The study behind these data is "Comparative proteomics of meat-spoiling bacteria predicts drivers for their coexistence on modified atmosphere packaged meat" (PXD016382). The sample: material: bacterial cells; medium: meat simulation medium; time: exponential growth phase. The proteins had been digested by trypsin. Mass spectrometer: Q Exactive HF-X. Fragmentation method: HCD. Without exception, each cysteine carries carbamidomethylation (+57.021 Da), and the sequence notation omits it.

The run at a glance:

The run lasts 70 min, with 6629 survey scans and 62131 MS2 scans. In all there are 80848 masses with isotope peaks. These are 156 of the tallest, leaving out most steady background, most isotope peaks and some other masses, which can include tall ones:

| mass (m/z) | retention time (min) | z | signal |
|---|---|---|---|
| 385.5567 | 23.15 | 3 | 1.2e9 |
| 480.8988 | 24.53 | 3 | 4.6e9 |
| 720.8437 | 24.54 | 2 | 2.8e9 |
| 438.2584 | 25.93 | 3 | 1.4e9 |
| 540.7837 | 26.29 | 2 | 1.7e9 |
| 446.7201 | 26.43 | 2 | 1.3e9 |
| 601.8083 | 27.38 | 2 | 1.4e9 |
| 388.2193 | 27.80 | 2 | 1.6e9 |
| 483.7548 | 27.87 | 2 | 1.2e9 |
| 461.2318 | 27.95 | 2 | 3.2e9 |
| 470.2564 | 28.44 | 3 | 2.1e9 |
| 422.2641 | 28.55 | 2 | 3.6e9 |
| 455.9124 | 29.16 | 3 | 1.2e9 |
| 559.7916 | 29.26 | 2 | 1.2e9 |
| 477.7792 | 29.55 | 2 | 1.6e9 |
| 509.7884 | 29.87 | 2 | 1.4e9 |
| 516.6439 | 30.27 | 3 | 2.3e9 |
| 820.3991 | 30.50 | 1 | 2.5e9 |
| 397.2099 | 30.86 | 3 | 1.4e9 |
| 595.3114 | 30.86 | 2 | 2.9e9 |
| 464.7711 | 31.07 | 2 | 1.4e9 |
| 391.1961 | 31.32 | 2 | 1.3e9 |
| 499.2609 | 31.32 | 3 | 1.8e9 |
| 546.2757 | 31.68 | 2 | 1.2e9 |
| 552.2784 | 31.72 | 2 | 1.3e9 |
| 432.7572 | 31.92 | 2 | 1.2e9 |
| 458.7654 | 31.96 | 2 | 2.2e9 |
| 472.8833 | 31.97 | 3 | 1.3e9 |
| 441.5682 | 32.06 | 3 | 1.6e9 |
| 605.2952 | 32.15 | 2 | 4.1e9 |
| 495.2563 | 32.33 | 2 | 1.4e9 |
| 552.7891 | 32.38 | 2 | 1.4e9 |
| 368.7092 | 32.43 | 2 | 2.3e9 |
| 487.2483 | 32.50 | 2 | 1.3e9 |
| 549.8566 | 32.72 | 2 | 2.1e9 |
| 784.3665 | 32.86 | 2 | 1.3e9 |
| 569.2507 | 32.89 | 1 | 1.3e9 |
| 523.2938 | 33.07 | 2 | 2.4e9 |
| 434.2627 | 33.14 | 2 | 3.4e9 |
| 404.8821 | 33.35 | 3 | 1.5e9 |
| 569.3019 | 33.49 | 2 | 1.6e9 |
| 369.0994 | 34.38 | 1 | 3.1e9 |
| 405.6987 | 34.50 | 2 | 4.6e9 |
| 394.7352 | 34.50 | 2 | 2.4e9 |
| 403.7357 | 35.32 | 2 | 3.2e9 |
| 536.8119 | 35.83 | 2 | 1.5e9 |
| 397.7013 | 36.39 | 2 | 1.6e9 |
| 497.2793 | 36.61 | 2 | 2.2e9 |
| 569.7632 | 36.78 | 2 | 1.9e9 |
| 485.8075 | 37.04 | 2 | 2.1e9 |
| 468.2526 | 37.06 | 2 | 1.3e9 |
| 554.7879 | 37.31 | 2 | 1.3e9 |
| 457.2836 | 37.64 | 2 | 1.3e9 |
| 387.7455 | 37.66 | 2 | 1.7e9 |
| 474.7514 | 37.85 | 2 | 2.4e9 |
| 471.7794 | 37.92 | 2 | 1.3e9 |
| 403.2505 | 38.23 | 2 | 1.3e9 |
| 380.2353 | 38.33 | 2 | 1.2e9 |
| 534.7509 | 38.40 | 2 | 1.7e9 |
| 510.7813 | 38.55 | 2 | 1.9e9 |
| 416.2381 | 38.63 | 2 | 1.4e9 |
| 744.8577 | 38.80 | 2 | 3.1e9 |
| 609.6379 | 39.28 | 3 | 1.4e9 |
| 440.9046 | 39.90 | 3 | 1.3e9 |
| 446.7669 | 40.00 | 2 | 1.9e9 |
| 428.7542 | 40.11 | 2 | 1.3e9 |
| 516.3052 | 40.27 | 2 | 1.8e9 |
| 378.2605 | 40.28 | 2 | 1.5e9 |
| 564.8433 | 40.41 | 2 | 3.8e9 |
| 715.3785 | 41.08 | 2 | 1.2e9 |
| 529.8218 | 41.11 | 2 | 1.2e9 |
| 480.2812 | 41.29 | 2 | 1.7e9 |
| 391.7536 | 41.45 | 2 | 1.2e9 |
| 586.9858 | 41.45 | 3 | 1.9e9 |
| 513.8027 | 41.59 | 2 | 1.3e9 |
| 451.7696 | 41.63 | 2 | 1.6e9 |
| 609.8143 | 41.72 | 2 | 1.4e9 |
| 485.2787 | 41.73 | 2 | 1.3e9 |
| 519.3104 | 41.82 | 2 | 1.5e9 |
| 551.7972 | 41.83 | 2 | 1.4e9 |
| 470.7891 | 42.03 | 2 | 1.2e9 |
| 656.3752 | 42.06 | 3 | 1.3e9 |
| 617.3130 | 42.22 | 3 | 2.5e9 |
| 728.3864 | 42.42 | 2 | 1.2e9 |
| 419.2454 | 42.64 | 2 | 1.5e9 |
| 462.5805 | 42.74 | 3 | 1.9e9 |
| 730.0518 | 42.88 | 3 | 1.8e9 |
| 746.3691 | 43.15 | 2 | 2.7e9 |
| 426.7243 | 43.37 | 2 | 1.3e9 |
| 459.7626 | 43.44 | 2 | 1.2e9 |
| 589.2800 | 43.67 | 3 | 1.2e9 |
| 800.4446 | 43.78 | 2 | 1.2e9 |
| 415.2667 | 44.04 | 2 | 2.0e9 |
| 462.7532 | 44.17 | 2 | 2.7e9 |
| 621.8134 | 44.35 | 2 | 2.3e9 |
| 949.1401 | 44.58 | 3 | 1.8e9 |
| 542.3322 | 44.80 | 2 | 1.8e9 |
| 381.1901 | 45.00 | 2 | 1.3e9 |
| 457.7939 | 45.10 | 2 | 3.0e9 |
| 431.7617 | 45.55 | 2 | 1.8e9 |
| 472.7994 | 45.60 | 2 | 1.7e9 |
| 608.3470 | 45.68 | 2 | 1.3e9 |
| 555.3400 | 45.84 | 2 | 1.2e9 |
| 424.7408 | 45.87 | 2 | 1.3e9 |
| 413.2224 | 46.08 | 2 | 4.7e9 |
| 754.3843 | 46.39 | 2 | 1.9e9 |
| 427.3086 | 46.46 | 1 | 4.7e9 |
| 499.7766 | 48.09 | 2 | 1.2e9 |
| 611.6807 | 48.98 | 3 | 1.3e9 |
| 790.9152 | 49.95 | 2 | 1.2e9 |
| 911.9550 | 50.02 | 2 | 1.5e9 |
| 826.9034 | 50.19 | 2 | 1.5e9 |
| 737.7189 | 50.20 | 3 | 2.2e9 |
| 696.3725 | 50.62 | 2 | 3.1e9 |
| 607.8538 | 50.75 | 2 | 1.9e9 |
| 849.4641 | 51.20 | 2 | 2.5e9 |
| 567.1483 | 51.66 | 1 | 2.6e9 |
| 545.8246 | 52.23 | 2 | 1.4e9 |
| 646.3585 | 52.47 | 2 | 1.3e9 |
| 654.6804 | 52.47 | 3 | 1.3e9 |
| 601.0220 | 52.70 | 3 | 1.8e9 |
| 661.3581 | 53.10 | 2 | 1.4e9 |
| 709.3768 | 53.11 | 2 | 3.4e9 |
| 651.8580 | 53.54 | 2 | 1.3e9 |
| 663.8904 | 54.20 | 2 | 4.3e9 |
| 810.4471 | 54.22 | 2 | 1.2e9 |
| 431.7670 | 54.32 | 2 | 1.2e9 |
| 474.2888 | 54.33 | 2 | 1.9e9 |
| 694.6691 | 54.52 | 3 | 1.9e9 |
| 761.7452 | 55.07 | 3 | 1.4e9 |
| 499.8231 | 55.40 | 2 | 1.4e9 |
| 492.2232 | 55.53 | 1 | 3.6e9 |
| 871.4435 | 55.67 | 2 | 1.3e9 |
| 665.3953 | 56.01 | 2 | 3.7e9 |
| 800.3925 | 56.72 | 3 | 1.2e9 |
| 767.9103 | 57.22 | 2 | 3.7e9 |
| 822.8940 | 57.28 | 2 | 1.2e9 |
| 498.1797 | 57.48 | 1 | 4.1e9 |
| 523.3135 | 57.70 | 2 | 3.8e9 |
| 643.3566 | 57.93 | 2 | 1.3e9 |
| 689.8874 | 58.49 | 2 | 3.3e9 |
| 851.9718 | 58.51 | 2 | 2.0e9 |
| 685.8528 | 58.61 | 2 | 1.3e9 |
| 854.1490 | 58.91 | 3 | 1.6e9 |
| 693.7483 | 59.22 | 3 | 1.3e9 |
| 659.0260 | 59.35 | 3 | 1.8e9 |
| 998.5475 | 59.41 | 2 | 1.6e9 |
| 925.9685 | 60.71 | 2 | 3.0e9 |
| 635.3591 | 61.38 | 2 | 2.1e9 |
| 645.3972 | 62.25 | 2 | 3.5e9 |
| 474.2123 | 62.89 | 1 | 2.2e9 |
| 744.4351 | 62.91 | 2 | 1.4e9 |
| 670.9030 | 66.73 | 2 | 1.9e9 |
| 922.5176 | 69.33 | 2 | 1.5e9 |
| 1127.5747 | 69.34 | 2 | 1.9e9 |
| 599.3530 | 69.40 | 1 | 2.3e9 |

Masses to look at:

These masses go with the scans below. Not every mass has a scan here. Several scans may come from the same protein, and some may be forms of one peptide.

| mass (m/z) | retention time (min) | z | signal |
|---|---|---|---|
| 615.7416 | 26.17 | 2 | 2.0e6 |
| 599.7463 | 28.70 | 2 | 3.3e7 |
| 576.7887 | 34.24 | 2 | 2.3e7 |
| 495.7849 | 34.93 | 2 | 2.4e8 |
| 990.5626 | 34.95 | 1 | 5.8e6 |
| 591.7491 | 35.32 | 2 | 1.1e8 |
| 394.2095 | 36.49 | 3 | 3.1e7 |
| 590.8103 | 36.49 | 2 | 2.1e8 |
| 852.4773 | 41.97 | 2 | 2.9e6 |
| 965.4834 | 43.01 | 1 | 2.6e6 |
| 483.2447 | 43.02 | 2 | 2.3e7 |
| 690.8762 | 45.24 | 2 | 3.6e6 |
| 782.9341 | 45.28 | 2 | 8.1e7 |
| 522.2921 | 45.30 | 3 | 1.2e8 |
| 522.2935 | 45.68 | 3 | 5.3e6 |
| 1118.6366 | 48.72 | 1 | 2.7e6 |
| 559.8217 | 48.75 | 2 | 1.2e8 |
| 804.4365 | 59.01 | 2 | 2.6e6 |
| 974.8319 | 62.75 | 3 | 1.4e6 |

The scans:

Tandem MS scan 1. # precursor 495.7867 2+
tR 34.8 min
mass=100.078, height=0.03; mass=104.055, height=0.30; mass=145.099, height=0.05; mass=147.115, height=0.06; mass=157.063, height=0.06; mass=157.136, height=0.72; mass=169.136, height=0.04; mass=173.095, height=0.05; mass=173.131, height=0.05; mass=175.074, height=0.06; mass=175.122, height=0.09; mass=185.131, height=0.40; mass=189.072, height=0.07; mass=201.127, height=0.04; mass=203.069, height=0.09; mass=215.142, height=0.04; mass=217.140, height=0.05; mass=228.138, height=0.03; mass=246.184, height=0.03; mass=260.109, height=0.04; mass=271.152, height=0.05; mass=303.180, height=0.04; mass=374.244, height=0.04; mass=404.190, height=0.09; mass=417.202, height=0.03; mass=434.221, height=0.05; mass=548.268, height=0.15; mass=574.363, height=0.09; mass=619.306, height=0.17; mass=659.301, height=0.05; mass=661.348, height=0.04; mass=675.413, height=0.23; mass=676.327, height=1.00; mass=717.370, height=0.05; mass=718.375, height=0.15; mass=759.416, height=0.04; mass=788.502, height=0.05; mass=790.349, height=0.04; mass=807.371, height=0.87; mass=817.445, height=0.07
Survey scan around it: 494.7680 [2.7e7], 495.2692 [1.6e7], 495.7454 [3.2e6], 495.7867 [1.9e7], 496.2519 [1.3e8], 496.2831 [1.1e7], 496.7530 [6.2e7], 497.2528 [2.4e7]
Peptide candidates:
  SDITTVQVK (confidence 0.90)
Protein: Phosphate/phosphite/phosphonate ABC transporter substrate-binding protein (RAK27_07230, A0AAW9JT57)
Annotation: 675.413 -> y6, 574.363 -> y5, 203.069 -> b2, 147.115 -> y1, 175.074 -> a2, 788.502 -> y7, 374.244 -> y3, 246.184 -> y2, 417.202 -> b4

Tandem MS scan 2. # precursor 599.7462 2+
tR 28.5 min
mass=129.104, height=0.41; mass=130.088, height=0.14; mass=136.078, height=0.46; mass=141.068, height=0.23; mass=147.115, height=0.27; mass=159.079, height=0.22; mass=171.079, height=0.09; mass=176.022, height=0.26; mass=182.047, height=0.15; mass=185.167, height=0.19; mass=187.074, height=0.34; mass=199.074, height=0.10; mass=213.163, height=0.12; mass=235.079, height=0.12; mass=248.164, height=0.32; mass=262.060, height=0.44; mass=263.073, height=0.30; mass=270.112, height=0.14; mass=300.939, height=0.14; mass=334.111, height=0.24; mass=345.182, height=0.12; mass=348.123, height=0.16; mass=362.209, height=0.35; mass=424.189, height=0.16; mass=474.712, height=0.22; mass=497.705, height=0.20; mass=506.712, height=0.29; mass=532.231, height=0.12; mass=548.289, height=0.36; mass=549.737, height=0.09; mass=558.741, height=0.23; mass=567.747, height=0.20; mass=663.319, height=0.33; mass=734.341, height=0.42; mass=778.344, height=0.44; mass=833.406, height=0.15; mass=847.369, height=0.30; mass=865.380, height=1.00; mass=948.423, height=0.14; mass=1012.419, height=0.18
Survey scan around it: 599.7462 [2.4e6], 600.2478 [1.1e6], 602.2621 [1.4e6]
Peptide candidates:
  ADM(ox)SDDWNTK (confidence 0.99)
Protein: Phosphate/phosphite/phosphonate ABC transporter substrate-binding protein (RAK27_07230, A0AAW9JT57)
Annotation: 865.380 -> y7, 778.344 -> y6, 129.104 -> y1-H2O, 548.289 -> y4, 362.209 -> y3, 187.074 -> b2, 663.319 -> y5, 248.164 -> y2, 847.369 -> y7-H2O, 263.073 -> int(DM(ox)), 506.712 -> y8++, 147.115 -> y1, 334.111 -> b3, 159.079 -> a2, 474.712 -> y8-CH4SO++, 497.705 -> y8-H2O++, 567.747 -> prec-CH4SO++, 1012.419 -> y8, 424.189 -> y7-H2O++, 270.112 -> b3-CH4SO, 130.088 -> y1-NH3, 948.423 -> y8-CH4SO, 235.079 -> int(M(ox)S), 345.182 -> y3-NH3

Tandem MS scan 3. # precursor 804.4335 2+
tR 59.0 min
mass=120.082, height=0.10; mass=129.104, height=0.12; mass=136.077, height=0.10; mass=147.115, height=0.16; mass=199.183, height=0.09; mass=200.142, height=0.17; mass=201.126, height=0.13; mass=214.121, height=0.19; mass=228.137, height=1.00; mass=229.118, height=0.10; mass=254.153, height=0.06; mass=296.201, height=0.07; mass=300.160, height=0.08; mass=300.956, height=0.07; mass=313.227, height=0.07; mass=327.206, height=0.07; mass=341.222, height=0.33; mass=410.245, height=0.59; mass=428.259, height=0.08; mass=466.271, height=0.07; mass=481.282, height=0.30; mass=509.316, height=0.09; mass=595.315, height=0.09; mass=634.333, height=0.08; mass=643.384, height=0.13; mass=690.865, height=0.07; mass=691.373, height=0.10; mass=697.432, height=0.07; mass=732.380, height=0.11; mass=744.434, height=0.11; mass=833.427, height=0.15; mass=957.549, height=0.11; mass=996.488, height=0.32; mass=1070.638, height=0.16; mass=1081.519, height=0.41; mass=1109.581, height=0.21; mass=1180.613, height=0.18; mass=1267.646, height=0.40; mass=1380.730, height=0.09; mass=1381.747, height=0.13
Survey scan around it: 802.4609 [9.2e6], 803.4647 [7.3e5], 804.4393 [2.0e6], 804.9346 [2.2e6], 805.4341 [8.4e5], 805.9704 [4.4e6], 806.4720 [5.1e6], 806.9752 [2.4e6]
Peptide candidates:
  (carb)-AIISAIYTHEGYVK (confidence 0.85)
  another sequence or form (confidence 0.15)
Protein: Phosphate/phosphite/phosphonate ABC transporter substrate-binding protein (RAK27_07230, A0AAW9JT57)
Annotation: 228.137 -> b2, 410.245 -> b4-H2O, 1267.646 -> y11, 341.222 -> b3, 996.488 -> y8, 481.282 -> b5-H2O, 1109.581 -> y9, 1180.613 -> y10, 200.142 -> a2, 147.115 -> y1, 833.427 -> y7, 201.126 -> int(IS), 129.104 -> y1-H2O, 732.380 -> y6, 136.077 -> imm(Y), 595.315 -> y5, 1380.730 -> y12, 634.333 -> y11++, 428.259 -> b4, 690.865 -> y12++, 313.227 -> a3, 466.271 -> y4

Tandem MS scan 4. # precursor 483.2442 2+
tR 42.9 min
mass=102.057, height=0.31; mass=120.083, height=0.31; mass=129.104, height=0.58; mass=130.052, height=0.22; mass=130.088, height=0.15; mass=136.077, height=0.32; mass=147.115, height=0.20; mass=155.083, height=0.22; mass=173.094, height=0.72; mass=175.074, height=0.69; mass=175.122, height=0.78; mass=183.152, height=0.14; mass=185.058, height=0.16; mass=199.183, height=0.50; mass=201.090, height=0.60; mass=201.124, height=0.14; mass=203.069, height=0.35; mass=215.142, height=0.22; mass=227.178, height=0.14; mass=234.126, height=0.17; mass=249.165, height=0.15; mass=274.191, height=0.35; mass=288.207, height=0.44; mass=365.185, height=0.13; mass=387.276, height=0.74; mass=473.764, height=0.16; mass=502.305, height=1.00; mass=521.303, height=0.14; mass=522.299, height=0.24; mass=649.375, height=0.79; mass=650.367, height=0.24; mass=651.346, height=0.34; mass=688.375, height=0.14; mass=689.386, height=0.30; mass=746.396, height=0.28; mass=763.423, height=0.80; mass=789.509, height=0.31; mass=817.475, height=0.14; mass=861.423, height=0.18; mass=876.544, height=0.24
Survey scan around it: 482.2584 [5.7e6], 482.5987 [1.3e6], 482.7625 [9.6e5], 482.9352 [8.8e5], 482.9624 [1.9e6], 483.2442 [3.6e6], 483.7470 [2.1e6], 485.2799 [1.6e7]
Peptide candidates:
  DSNFDIVR (confidence 0.99)
Protein: Phosphate/phosphite/phosphonate ABC transporter substrate-binding protein (RAK27_07230, A0AAW9JT57)
Annotation: 502.305 -> y4, 763.423 -> y6, 649.375 -> y5, 175.122 -> y1, 387.276 -> y3, 175.074 -> a2, 274.191 -> y2, 203.069 -> b2, 120.083 -> imm(F), 746.396 -> y6-NH3, 185.058 -> b2-H2O

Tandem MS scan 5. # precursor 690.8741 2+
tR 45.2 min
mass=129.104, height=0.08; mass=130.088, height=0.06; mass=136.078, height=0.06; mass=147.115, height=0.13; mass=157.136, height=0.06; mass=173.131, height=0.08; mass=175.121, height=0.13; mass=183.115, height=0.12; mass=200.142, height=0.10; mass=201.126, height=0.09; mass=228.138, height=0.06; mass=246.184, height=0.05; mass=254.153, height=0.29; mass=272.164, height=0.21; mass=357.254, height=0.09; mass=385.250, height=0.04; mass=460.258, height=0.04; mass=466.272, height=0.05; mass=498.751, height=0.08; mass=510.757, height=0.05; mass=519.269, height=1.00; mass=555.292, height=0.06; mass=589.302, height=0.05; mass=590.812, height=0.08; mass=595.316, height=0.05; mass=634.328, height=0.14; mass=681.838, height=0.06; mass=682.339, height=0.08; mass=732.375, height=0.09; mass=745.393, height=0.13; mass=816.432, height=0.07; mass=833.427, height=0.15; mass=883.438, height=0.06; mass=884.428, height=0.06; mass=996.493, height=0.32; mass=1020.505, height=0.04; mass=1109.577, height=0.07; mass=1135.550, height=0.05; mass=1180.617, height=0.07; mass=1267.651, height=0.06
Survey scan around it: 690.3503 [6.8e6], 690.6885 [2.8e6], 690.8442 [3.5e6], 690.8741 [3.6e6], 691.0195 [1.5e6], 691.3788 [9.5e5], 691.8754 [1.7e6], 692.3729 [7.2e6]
Against scan 3, this peptide measures about 227.12 Da lighter. Shared peaks include that scan's y5, y6, y7, y8, y9, y10, y11 and y11++.
Peptide candidates:
  ISAIYTHEGYVK (confidence 0.99)
Protein: Phosphate/phosphite/phosphonate ABC transporter substrate-binding protein (RAK27_07230, A0AAW9JT57)
Annotation: 996.493 -> y8, 254.153 -> b3-H2O, 272.164 -> b3, 833.427 -> y7, 634.328 -> y11++, 147.115 -> y1, 183.115 -> b2-H2O, 357.254 -> a4, 201.126 -> b2, 732.375 -> y6, 590.812 -> y10++, 173.131 -> a2, 129.104 -> y1-H2O, 498.751 -> y8++, 1109.577 -> y9, 1180.617 -> y10, 555.292 -> y9++, 130.088 -> y1-NH3, 1267.651 -> y11, 136.078 -> imm(Y), 466.272 -> y4, 1135.550 -> b10, 595.316 -> y5, 246.184 -> y2, 385.250 -> b4

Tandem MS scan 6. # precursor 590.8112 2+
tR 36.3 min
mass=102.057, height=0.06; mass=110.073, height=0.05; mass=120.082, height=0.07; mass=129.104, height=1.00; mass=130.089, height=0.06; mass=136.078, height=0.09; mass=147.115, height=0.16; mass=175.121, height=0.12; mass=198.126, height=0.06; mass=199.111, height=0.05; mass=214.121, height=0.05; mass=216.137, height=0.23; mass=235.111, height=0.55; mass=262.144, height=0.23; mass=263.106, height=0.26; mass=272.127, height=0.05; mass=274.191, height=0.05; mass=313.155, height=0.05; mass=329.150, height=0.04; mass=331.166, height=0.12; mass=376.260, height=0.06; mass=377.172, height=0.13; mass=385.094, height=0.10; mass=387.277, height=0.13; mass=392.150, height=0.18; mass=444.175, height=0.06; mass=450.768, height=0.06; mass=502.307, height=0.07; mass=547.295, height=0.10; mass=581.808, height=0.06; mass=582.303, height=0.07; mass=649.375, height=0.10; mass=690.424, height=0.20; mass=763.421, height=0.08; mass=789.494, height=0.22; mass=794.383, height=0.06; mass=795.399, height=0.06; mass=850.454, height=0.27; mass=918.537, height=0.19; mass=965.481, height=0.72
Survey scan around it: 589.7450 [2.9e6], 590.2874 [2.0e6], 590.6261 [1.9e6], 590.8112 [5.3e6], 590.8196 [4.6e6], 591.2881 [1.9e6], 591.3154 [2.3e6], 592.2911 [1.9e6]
Relative to scan 4, this peptide measures about 215.13 Da heavier. The peaks in common include that scan's y1, y2, y3, y4, y5 and y6.
Peptide candidates:
  SKDSNFDIVR (confidence 0.99)
Protein: Phosphate/phosphite/phosphonate ABC transporter substrate-binding protein (RAK27_07230, A0AAW9JT57)
Annotation: 965.481 -> y8, 850.454 -> y7, 216.137 -> b2, 387.277 -> y3, 331.166 -> b3, 175.121 -> y1, 547.295 -> y9++, 649.375 -> y5, 763.421 -> y6, 502.307 -> y4, 120.082 -> imm(F), 198.126 -> b2-H2O, 581.808 -> prec-H2O++, 199.111 -> b2-NH3, 313.155 -> b3-H2O, 274.191 -> y2
Further peaks fit a co-eluting peptide: DFEVTNVTKK [z=2] - 147.115 -> y1, 263.106 -> b2, 376.260 -> y3, 392.150 -> b3, 690.424 -> y6, 789.494 -> y7, 918.537 -> y8

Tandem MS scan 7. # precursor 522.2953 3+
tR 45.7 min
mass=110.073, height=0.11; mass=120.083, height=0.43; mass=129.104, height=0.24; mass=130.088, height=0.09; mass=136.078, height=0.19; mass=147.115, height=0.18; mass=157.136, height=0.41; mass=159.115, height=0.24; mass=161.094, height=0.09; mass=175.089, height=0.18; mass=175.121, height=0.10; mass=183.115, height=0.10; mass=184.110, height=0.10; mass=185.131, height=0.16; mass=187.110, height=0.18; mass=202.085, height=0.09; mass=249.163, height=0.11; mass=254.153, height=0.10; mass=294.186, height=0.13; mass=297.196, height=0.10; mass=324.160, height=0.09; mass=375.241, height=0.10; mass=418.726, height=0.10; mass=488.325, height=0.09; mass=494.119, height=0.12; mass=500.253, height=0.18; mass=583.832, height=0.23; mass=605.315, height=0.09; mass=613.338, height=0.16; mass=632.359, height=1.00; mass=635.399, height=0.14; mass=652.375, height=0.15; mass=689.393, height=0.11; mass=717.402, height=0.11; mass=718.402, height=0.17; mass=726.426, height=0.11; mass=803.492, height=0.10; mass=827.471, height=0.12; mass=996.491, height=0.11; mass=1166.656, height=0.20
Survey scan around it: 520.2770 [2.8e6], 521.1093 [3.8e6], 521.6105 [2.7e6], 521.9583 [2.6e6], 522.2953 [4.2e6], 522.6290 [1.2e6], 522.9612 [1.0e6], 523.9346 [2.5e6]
Peptide candidates:
  VSNPPELTLLSHEK at M+1 (confidence 0.90)
Protein: DUF2207 domain-containing protein (RAK27_04975, A0AAW9JRS7)
Annotation: 632.359 -> y11++, 129.104 -> y1-H2O, 159.115 -> a2, 583.832 -> y10++, 1166.656 -> y10, 147.115 -> y1, 187.110 -> b2, 500.253 -> y4, 613.338 -> y5, 827.471 -> y7, 110.073 -> imm(H), 726.426 -> y6, 202.085 -> int(SN), 324.160 -> int(PPE), 130.088 -> y1-NH3

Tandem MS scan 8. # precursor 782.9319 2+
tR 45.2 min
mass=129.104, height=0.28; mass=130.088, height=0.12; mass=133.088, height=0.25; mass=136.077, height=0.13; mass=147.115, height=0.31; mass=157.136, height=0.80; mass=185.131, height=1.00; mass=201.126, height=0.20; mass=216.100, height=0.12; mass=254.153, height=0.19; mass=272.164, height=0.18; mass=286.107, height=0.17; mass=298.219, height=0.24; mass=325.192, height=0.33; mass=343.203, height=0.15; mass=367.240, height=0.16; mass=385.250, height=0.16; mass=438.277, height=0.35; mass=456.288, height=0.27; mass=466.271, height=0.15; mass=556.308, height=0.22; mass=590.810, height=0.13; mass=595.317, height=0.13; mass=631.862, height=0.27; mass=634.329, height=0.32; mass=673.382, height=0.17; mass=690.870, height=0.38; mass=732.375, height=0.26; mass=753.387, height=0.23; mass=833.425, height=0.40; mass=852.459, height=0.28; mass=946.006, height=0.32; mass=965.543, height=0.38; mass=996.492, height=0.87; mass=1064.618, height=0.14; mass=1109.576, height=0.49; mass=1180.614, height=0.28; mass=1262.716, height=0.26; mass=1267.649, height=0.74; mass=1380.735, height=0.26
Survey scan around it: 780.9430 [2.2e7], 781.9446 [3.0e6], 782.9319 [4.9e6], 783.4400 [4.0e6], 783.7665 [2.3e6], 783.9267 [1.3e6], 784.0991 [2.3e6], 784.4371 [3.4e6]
Compared with scan 3, this peptide measures about 43.00 Da lighter. Recurring here: that scan's y7, y8, y9, y10, y11, y11++, y12 and y12++. Moved by the same mass: scan 3's b2 to 185.131, b3 to 298.219, b4 to 385.250.
Peptide candidates:
  AIISAIYTHEGYVK (confidence 0.99)
Protein: Phosphate/phosphite/phosphonate ABC transporter substrate-binding protein (RAK27_07230, A0AAW9JT57)
Annotation: 185.131 -> b2, 996.492 -> y8, 157.136 -> a2, 1267.649 -> y11, 1109.576 -> y9, 833.425 -> y7, 690.870 -> y12++, 438.277 -> b5-H2O, 634.329 -> y11++, 147.115 -> y1, 1180.614 -> y10, 129.104 -> y1-H2O, 456.288 -> b5, 1380.735 -> y12, 732.375 -> y6, 298.219 -> b3, 201.126 -> int(IS), 254.153 -> int(ISA-H2O), 272.164 -> int(ISA), 385.250 -> b4, 367.240 -> b4-H2O, 466.271 -> y4, 595.317 -> y5, 590.810 -> y10++, 136.077 -> imm(Y), 130.088 -> y1-NH3

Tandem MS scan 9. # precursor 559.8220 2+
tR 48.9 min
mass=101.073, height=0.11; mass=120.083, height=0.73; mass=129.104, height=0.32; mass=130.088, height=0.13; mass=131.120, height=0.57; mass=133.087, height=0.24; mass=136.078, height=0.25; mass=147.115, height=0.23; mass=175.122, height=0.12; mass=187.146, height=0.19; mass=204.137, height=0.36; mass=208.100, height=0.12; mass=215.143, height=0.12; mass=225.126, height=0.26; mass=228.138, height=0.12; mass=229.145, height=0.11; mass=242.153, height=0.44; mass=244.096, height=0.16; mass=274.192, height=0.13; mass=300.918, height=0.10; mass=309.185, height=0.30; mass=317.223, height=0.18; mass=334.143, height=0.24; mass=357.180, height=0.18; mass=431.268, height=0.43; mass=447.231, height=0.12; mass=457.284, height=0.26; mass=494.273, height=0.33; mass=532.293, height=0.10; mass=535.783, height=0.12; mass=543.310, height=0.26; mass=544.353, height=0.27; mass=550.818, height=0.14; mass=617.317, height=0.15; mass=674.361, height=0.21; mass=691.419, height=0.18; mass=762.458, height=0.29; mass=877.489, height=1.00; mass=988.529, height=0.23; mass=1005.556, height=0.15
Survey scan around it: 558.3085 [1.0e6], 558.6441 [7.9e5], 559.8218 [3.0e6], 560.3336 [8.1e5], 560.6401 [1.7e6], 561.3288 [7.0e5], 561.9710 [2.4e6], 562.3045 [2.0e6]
Peptide candidates:
  IQDAFINIGK (confidence 0.99)
Protein: Phosphate/phosphite/phosphonate ABC transporter substrate-binding protein (RAK27_07230, A0AAW9JT57)
Annotation: 877.489 -> y8, 120.083 -> imm(F), 242.153 -> b2, 431.268 -> y4, 204.137 -> y2, 494.273 -> y9-H2O++, 129.104 -> y1-H2O, 762.458 -> y7, 544.353 -> y5, 225.126 -> b2-NH3, 334.143 -> int(DAF), 988.529 -> y9-NH3, 147.115 -> y1, 317.223 -> y3, 357.180 -> b3, 691.419 -> y6, 244.096 -> int(QD), 1005.556 -> y9, 550.818 -> prec-H2O++, 130.088 -> y1-NH3, 447.231 -> int(DAFI), 228.138 -> int(IN), 101.073 -> imm(Q)

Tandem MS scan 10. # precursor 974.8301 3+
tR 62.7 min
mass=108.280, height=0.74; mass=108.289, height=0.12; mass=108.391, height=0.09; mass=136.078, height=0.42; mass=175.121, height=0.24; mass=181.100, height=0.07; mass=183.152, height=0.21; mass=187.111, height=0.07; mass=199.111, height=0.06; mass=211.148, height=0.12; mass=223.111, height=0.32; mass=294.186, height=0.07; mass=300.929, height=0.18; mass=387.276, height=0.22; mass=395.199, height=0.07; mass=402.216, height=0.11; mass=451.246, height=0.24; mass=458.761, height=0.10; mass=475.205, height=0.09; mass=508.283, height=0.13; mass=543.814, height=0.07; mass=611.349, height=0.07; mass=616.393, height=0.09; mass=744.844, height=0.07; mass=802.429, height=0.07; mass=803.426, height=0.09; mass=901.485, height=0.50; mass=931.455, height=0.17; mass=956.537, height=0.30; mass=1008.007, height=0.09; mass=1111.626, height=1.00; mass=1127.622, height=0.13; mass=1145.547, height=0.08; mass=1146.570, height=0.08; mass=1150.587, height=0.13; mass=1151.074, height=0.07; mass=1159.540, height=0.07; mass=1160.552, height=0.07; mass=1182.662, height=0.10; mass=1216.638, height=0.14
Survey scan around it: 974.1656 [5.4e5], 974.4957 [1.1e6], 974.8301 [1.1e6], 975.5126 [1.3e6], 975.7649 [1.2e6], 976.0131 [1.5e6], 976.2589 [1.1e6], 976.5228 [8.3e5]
Peptide candidates:
  DVPTIFDEVEPMYTTAPIPNDTVTVR at M+2 (confidence 0.60)
  another sequence or form (confidence 0.40)
Protein: Phosphate/phosphite/phosphonate ABC transporter substrate-binding protein (RAK27_07230, A0AAW9JT57), if the peptide is right
Annotation: 1111.626 -> y10, 901.485 -> y8, 136.078 -> imm(Y), 175.121 -> y1, 451.246 -> y8++, 183.152 -> int(PI-CO), 508.283 -> b5-H2O, 211.148 -> int(PI), 1182.662 -> y11, 1145.547 -> b10, 181.100 -> int(PT-H2O), 187.111 -> a2, 395.199 -> b4-H2O, 199.111 -> int(PT)

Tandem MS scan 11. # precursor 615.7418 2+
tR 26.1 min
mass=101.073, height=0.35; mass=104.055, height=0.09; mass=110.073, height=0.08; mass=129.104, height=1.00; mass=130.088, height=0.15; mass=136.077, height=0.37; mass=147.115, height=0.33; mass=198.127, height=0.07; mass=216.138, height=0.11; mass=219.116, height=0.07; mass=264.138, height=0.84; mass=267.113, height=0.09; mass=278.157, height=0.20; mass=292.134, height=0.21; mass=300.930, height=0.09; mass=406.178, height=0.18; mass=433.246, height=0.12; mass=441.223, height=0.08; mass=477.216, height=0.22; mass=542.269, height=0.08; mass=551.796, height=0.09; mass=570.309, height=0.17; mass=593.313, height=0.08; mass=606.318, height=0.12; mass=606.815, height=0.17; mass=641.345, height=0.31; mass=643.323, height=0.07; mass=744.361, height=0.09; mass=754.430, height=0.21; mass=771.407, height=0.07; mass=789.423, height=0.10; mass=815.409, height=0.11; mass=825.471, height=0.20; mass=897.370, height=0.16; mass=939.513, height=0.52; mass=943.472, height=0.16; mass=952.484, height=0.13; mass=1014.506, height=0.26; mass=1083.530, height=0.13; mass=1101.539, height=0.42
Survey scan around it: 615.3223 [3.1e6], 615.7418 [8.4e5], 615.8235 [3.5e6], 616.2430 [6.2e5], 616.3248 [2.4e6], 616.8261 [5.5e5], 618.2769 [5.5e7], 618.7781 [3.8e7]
Peptide candidates:
  ADM(ox)SDDW(diox)NTK (confidence 0.35)
  another sequence or form (confidence 0.65)
Protein: Phosphate/phosphite/phosphonate ABC transporter substrate-binding protein (RAK27_07230, A0AAW9JT57), if the peptide is right
Annotation: 147.115 -> y1, 897.370 -> y7, 130.088 -> y1-NH3, 104.055 -> imm(M)

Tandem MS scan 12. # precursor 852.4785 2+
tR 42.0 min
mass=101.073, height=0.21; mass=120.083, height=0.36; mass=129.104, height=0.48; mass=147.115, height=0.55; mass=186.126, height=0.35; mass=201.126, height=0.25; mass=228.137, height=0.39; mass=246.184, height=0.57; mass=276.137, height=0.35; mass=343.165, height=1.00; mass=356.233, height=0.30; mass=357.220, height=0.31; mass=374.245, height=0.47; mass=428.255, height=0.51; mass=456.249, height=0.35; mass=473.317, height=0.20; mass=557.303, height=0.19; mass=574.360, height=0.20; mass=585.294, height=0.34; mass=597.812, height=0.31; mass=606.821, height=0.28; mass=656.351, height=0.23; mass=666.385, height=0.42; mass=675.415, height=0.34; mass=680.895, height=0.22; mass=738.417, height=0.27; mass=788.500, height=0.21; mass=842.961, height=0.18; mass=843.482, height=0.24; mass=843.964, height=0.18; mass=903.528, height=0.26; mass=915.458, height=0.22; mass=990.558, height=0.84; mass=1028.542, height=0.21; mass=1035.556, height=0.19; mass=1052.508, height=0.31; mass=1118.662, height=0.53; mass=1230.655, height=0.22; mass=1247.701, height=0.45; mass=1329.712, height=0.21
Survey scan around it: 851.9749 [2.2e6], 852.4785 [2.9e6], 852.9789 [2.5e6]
Peptide candidates:
  AGVDIEKSDITTVQVK at M+1 (confidence 0.99)
Protein: Phosphate/phosphite/phosphonate ABC transporter substrate-binding protein (RAK27_07230, A0AAW9JT57)
Annotation: 343.165 -> b4, 990.558 -> y9, 246.184 -> y2, 147.115 -> y1, 1118.662 -> y10, 428.255 -> a5, 129.104 -> y1-H2O, 374.245 -> y3, 1247.701 -> y11, 228.137 -> b3, 456.249 -> b5, 585.294 -> b6, 675.415 -> y6, 357.220 -> y3-NH3, 356.233 -> y3-H2O, 606.821 -> b12-H2O++, 738.417 -> y13++, 903.528 -> y8, 201.126 -> int(TV), 656.351 -> b13-H2O++, 915.458 -> b9, 1230.655 -> b12, 680.895 -> y12++, 1329.712 -> b13, 101.073 -> a2, 788.500 -> y7, 1028.542 -> b10, 574.360 -> y5, 473.317 -> y4, 557.303 -> a6, 842.961 -> prec-H2O++

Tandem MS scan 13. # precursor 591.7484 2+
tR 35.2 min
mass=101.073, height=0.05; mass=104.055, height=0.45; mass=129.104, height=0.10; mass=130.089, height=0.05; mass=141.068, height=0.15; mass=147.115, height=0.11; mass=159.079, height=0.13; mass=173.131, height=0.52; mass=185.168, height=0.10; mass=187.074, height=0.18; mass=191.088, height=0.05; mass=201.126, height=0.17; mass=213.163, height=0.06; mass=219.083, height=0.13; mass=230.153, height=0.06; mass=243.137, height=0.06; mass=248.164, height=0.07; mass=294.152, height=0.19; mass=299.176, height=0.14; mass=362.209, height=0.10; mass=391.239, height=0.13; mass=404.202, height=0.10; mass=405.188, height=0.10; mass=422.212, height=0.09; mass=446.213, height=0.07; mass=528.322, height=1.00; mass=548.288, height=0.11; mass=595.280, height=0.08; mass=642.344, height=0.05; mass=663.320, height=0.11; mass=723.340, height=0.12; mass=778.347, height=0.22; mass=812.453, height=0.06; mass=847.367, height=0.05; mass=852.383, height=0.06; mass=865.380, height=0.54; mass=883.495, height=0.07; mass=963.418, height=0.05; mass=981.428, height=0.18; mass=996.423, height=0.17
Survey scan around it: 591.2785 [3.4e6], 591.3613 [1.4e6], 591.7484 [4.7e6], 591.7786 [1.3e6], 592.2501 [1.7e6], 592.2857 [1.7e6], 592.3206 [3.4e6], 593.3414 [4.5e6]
Relative to scan 2, the neutral mass is about 16.00 Da lighter. The peaks in common include that scan's b2, y1, y2, y3, y4, y5, y6 and y7. Moved by the same mass: scan 2's y8 to 996.423.
Peptide candidates:
  ADMSDDWNTK (confidence 0.99)
Protein: Phosphate/phosphite/phosphonate ABC transporter substrate-binding protein (RAK27_07230, A0AAW9JT57)
Annotation: 865.380 -> y7, 104.055 -> imm(M), 778.347 -> y6, 187.074 -> b2, 996.423 -> y8, 159.079 -> a2, 548.288 -> y4, 147.115 -> y1, 663.320 -> y5, 129.104 -> y1-H2O, 362.209 -> y3, 248.164 -> y2, 230.153 -> y2-H2O, 130.089 -> y1-NH3, 847.367 -> y7-H2O
Further peaks fit a co-eluting peptide: SIEEGAGFEDK [z=2] - 201.126 -> b2, 595.280 -> y5, 723.340 -> y7, 852.383 -> y8, 981.428 -> y9

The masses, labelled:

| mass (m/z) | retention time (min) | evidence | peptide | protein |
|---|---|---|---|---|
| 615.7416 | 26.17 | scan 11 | ADM(ox)SDDW(diox)NTK (only a guess) | Phosphate/phosphite/phosphonate ABC transporter substrate-binding protein (A0AAW9JT57), if the peptide is right |
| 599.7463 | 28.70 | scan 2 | ADM(ox)SDDWNTK | Phosphate/phosphite/phosphonate ABC transporter substrate-binding protein (A0AAW9JT57) |
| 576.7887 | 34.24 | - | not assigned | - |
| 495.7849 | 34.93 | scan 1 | SDITTVQVK | Phosphate/phosphite/phosphonate ABC transporter substrate-binding protein (A0AAW9JT57) |
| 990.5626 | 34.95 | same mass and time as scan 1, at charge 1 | SDITTVQVK | Phosphate/phosphite/phosphonate ABC transporter substrate-binding protein (A0AAW9JT57) |
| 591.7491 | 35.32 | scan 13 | ADMSDDWNTK | Phosphate/phosphite/phosphonate ABC transporter substrate-binding protein (A0AAW9JT57) |
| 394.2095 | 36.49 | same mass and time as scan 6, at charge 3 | SKDSNFDIVR | Phosphate/phosphite/phosphonate ABC transporter substrate-binding protein (A0AAW9JT57) |
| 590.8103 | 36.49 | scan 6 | SKDSNFDIVR | Phosphate/phosphite/phosphonate ABC transporter substrate-binding protein (A0AAW9JT57) |
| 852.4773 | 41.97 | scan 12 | AGVDIEKSDITTVQVK at M+1 | Phosphate/phosphite/phosphonate ABC transporter substrate-binding protein (A0AAW9JT57) |
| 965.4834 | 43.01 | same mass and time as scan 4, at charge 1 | DSNFDIVR | Phosphate/phosphite/phosphonate ABC transporter substrate-binding protein (A0AAW9JT57) |
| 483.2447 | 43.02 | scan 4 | DSNFDIVR | Phosphate/phosphite/phosphonate ABC transporter substrate-binding protein (A0AAW9JT57) |
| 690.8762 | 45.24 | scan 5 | ISAIYTHEGYVK | Phosphate/phosphite/phosphonate ABC transporter substrate-binding protein (A0AAW9JT57) |
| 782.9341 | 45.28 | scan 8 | AIISAIYTHEGYVK | Phosphate/phosphite/phosphonate ABC transporter substrate-binding protein (A0AAW9JT57) |
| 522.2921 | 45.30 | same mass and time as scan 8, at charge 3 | AIISAIYTHEGYVK | Phosphate/phosphite/phosphonate ABC transporter substrate-binding protein (A0AAW9JT57) |
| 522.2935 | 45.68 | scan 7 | VSNPPELTLLSHEK at M+1 | DUF2207 domain-containing protein (A0AAW9JRS7) |
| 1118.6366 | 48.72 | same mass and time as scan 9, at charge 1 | IQDAFINIGK | Phosphate/phosphite/phosphonate ABC transporter substrate-binding protein (A0AAW9JT57) |
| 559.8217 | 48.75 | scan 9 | IQDAFINIGK | Phosphate/phosphite/phosphonate ABC transporter substrate-binding protein (A0AAW9JT57) |
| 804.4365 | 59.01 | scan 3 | (carb)-AIISAIYTHEGYVK | Phosphate/phosphite/phosphonate ABC transporter substrate-binding protein (A0AAW9JT57) |
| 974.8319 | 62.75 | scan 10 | DVPTIFDEVEPMYTTAPIPNDTVTVR at M+2 (uncertain) | Phosphate/phosphite/phosphonate ABC transporter substrate-binding protein (A0AAW9JT57), if the peptide is right |

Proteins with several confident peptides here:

- Scans 1, 2, 3, 4, 5, 6, 8, 9, 12 and 13: 8 peptides of Phosphate/phosphite/phosphonate ABC transporter substrate-binding protein (RAK27_07230, A0AAW9JT57). These scans cover residues 182-197, 253-272 and 278-301 of its 309 residues. Scans 10 and 11 may belong here too.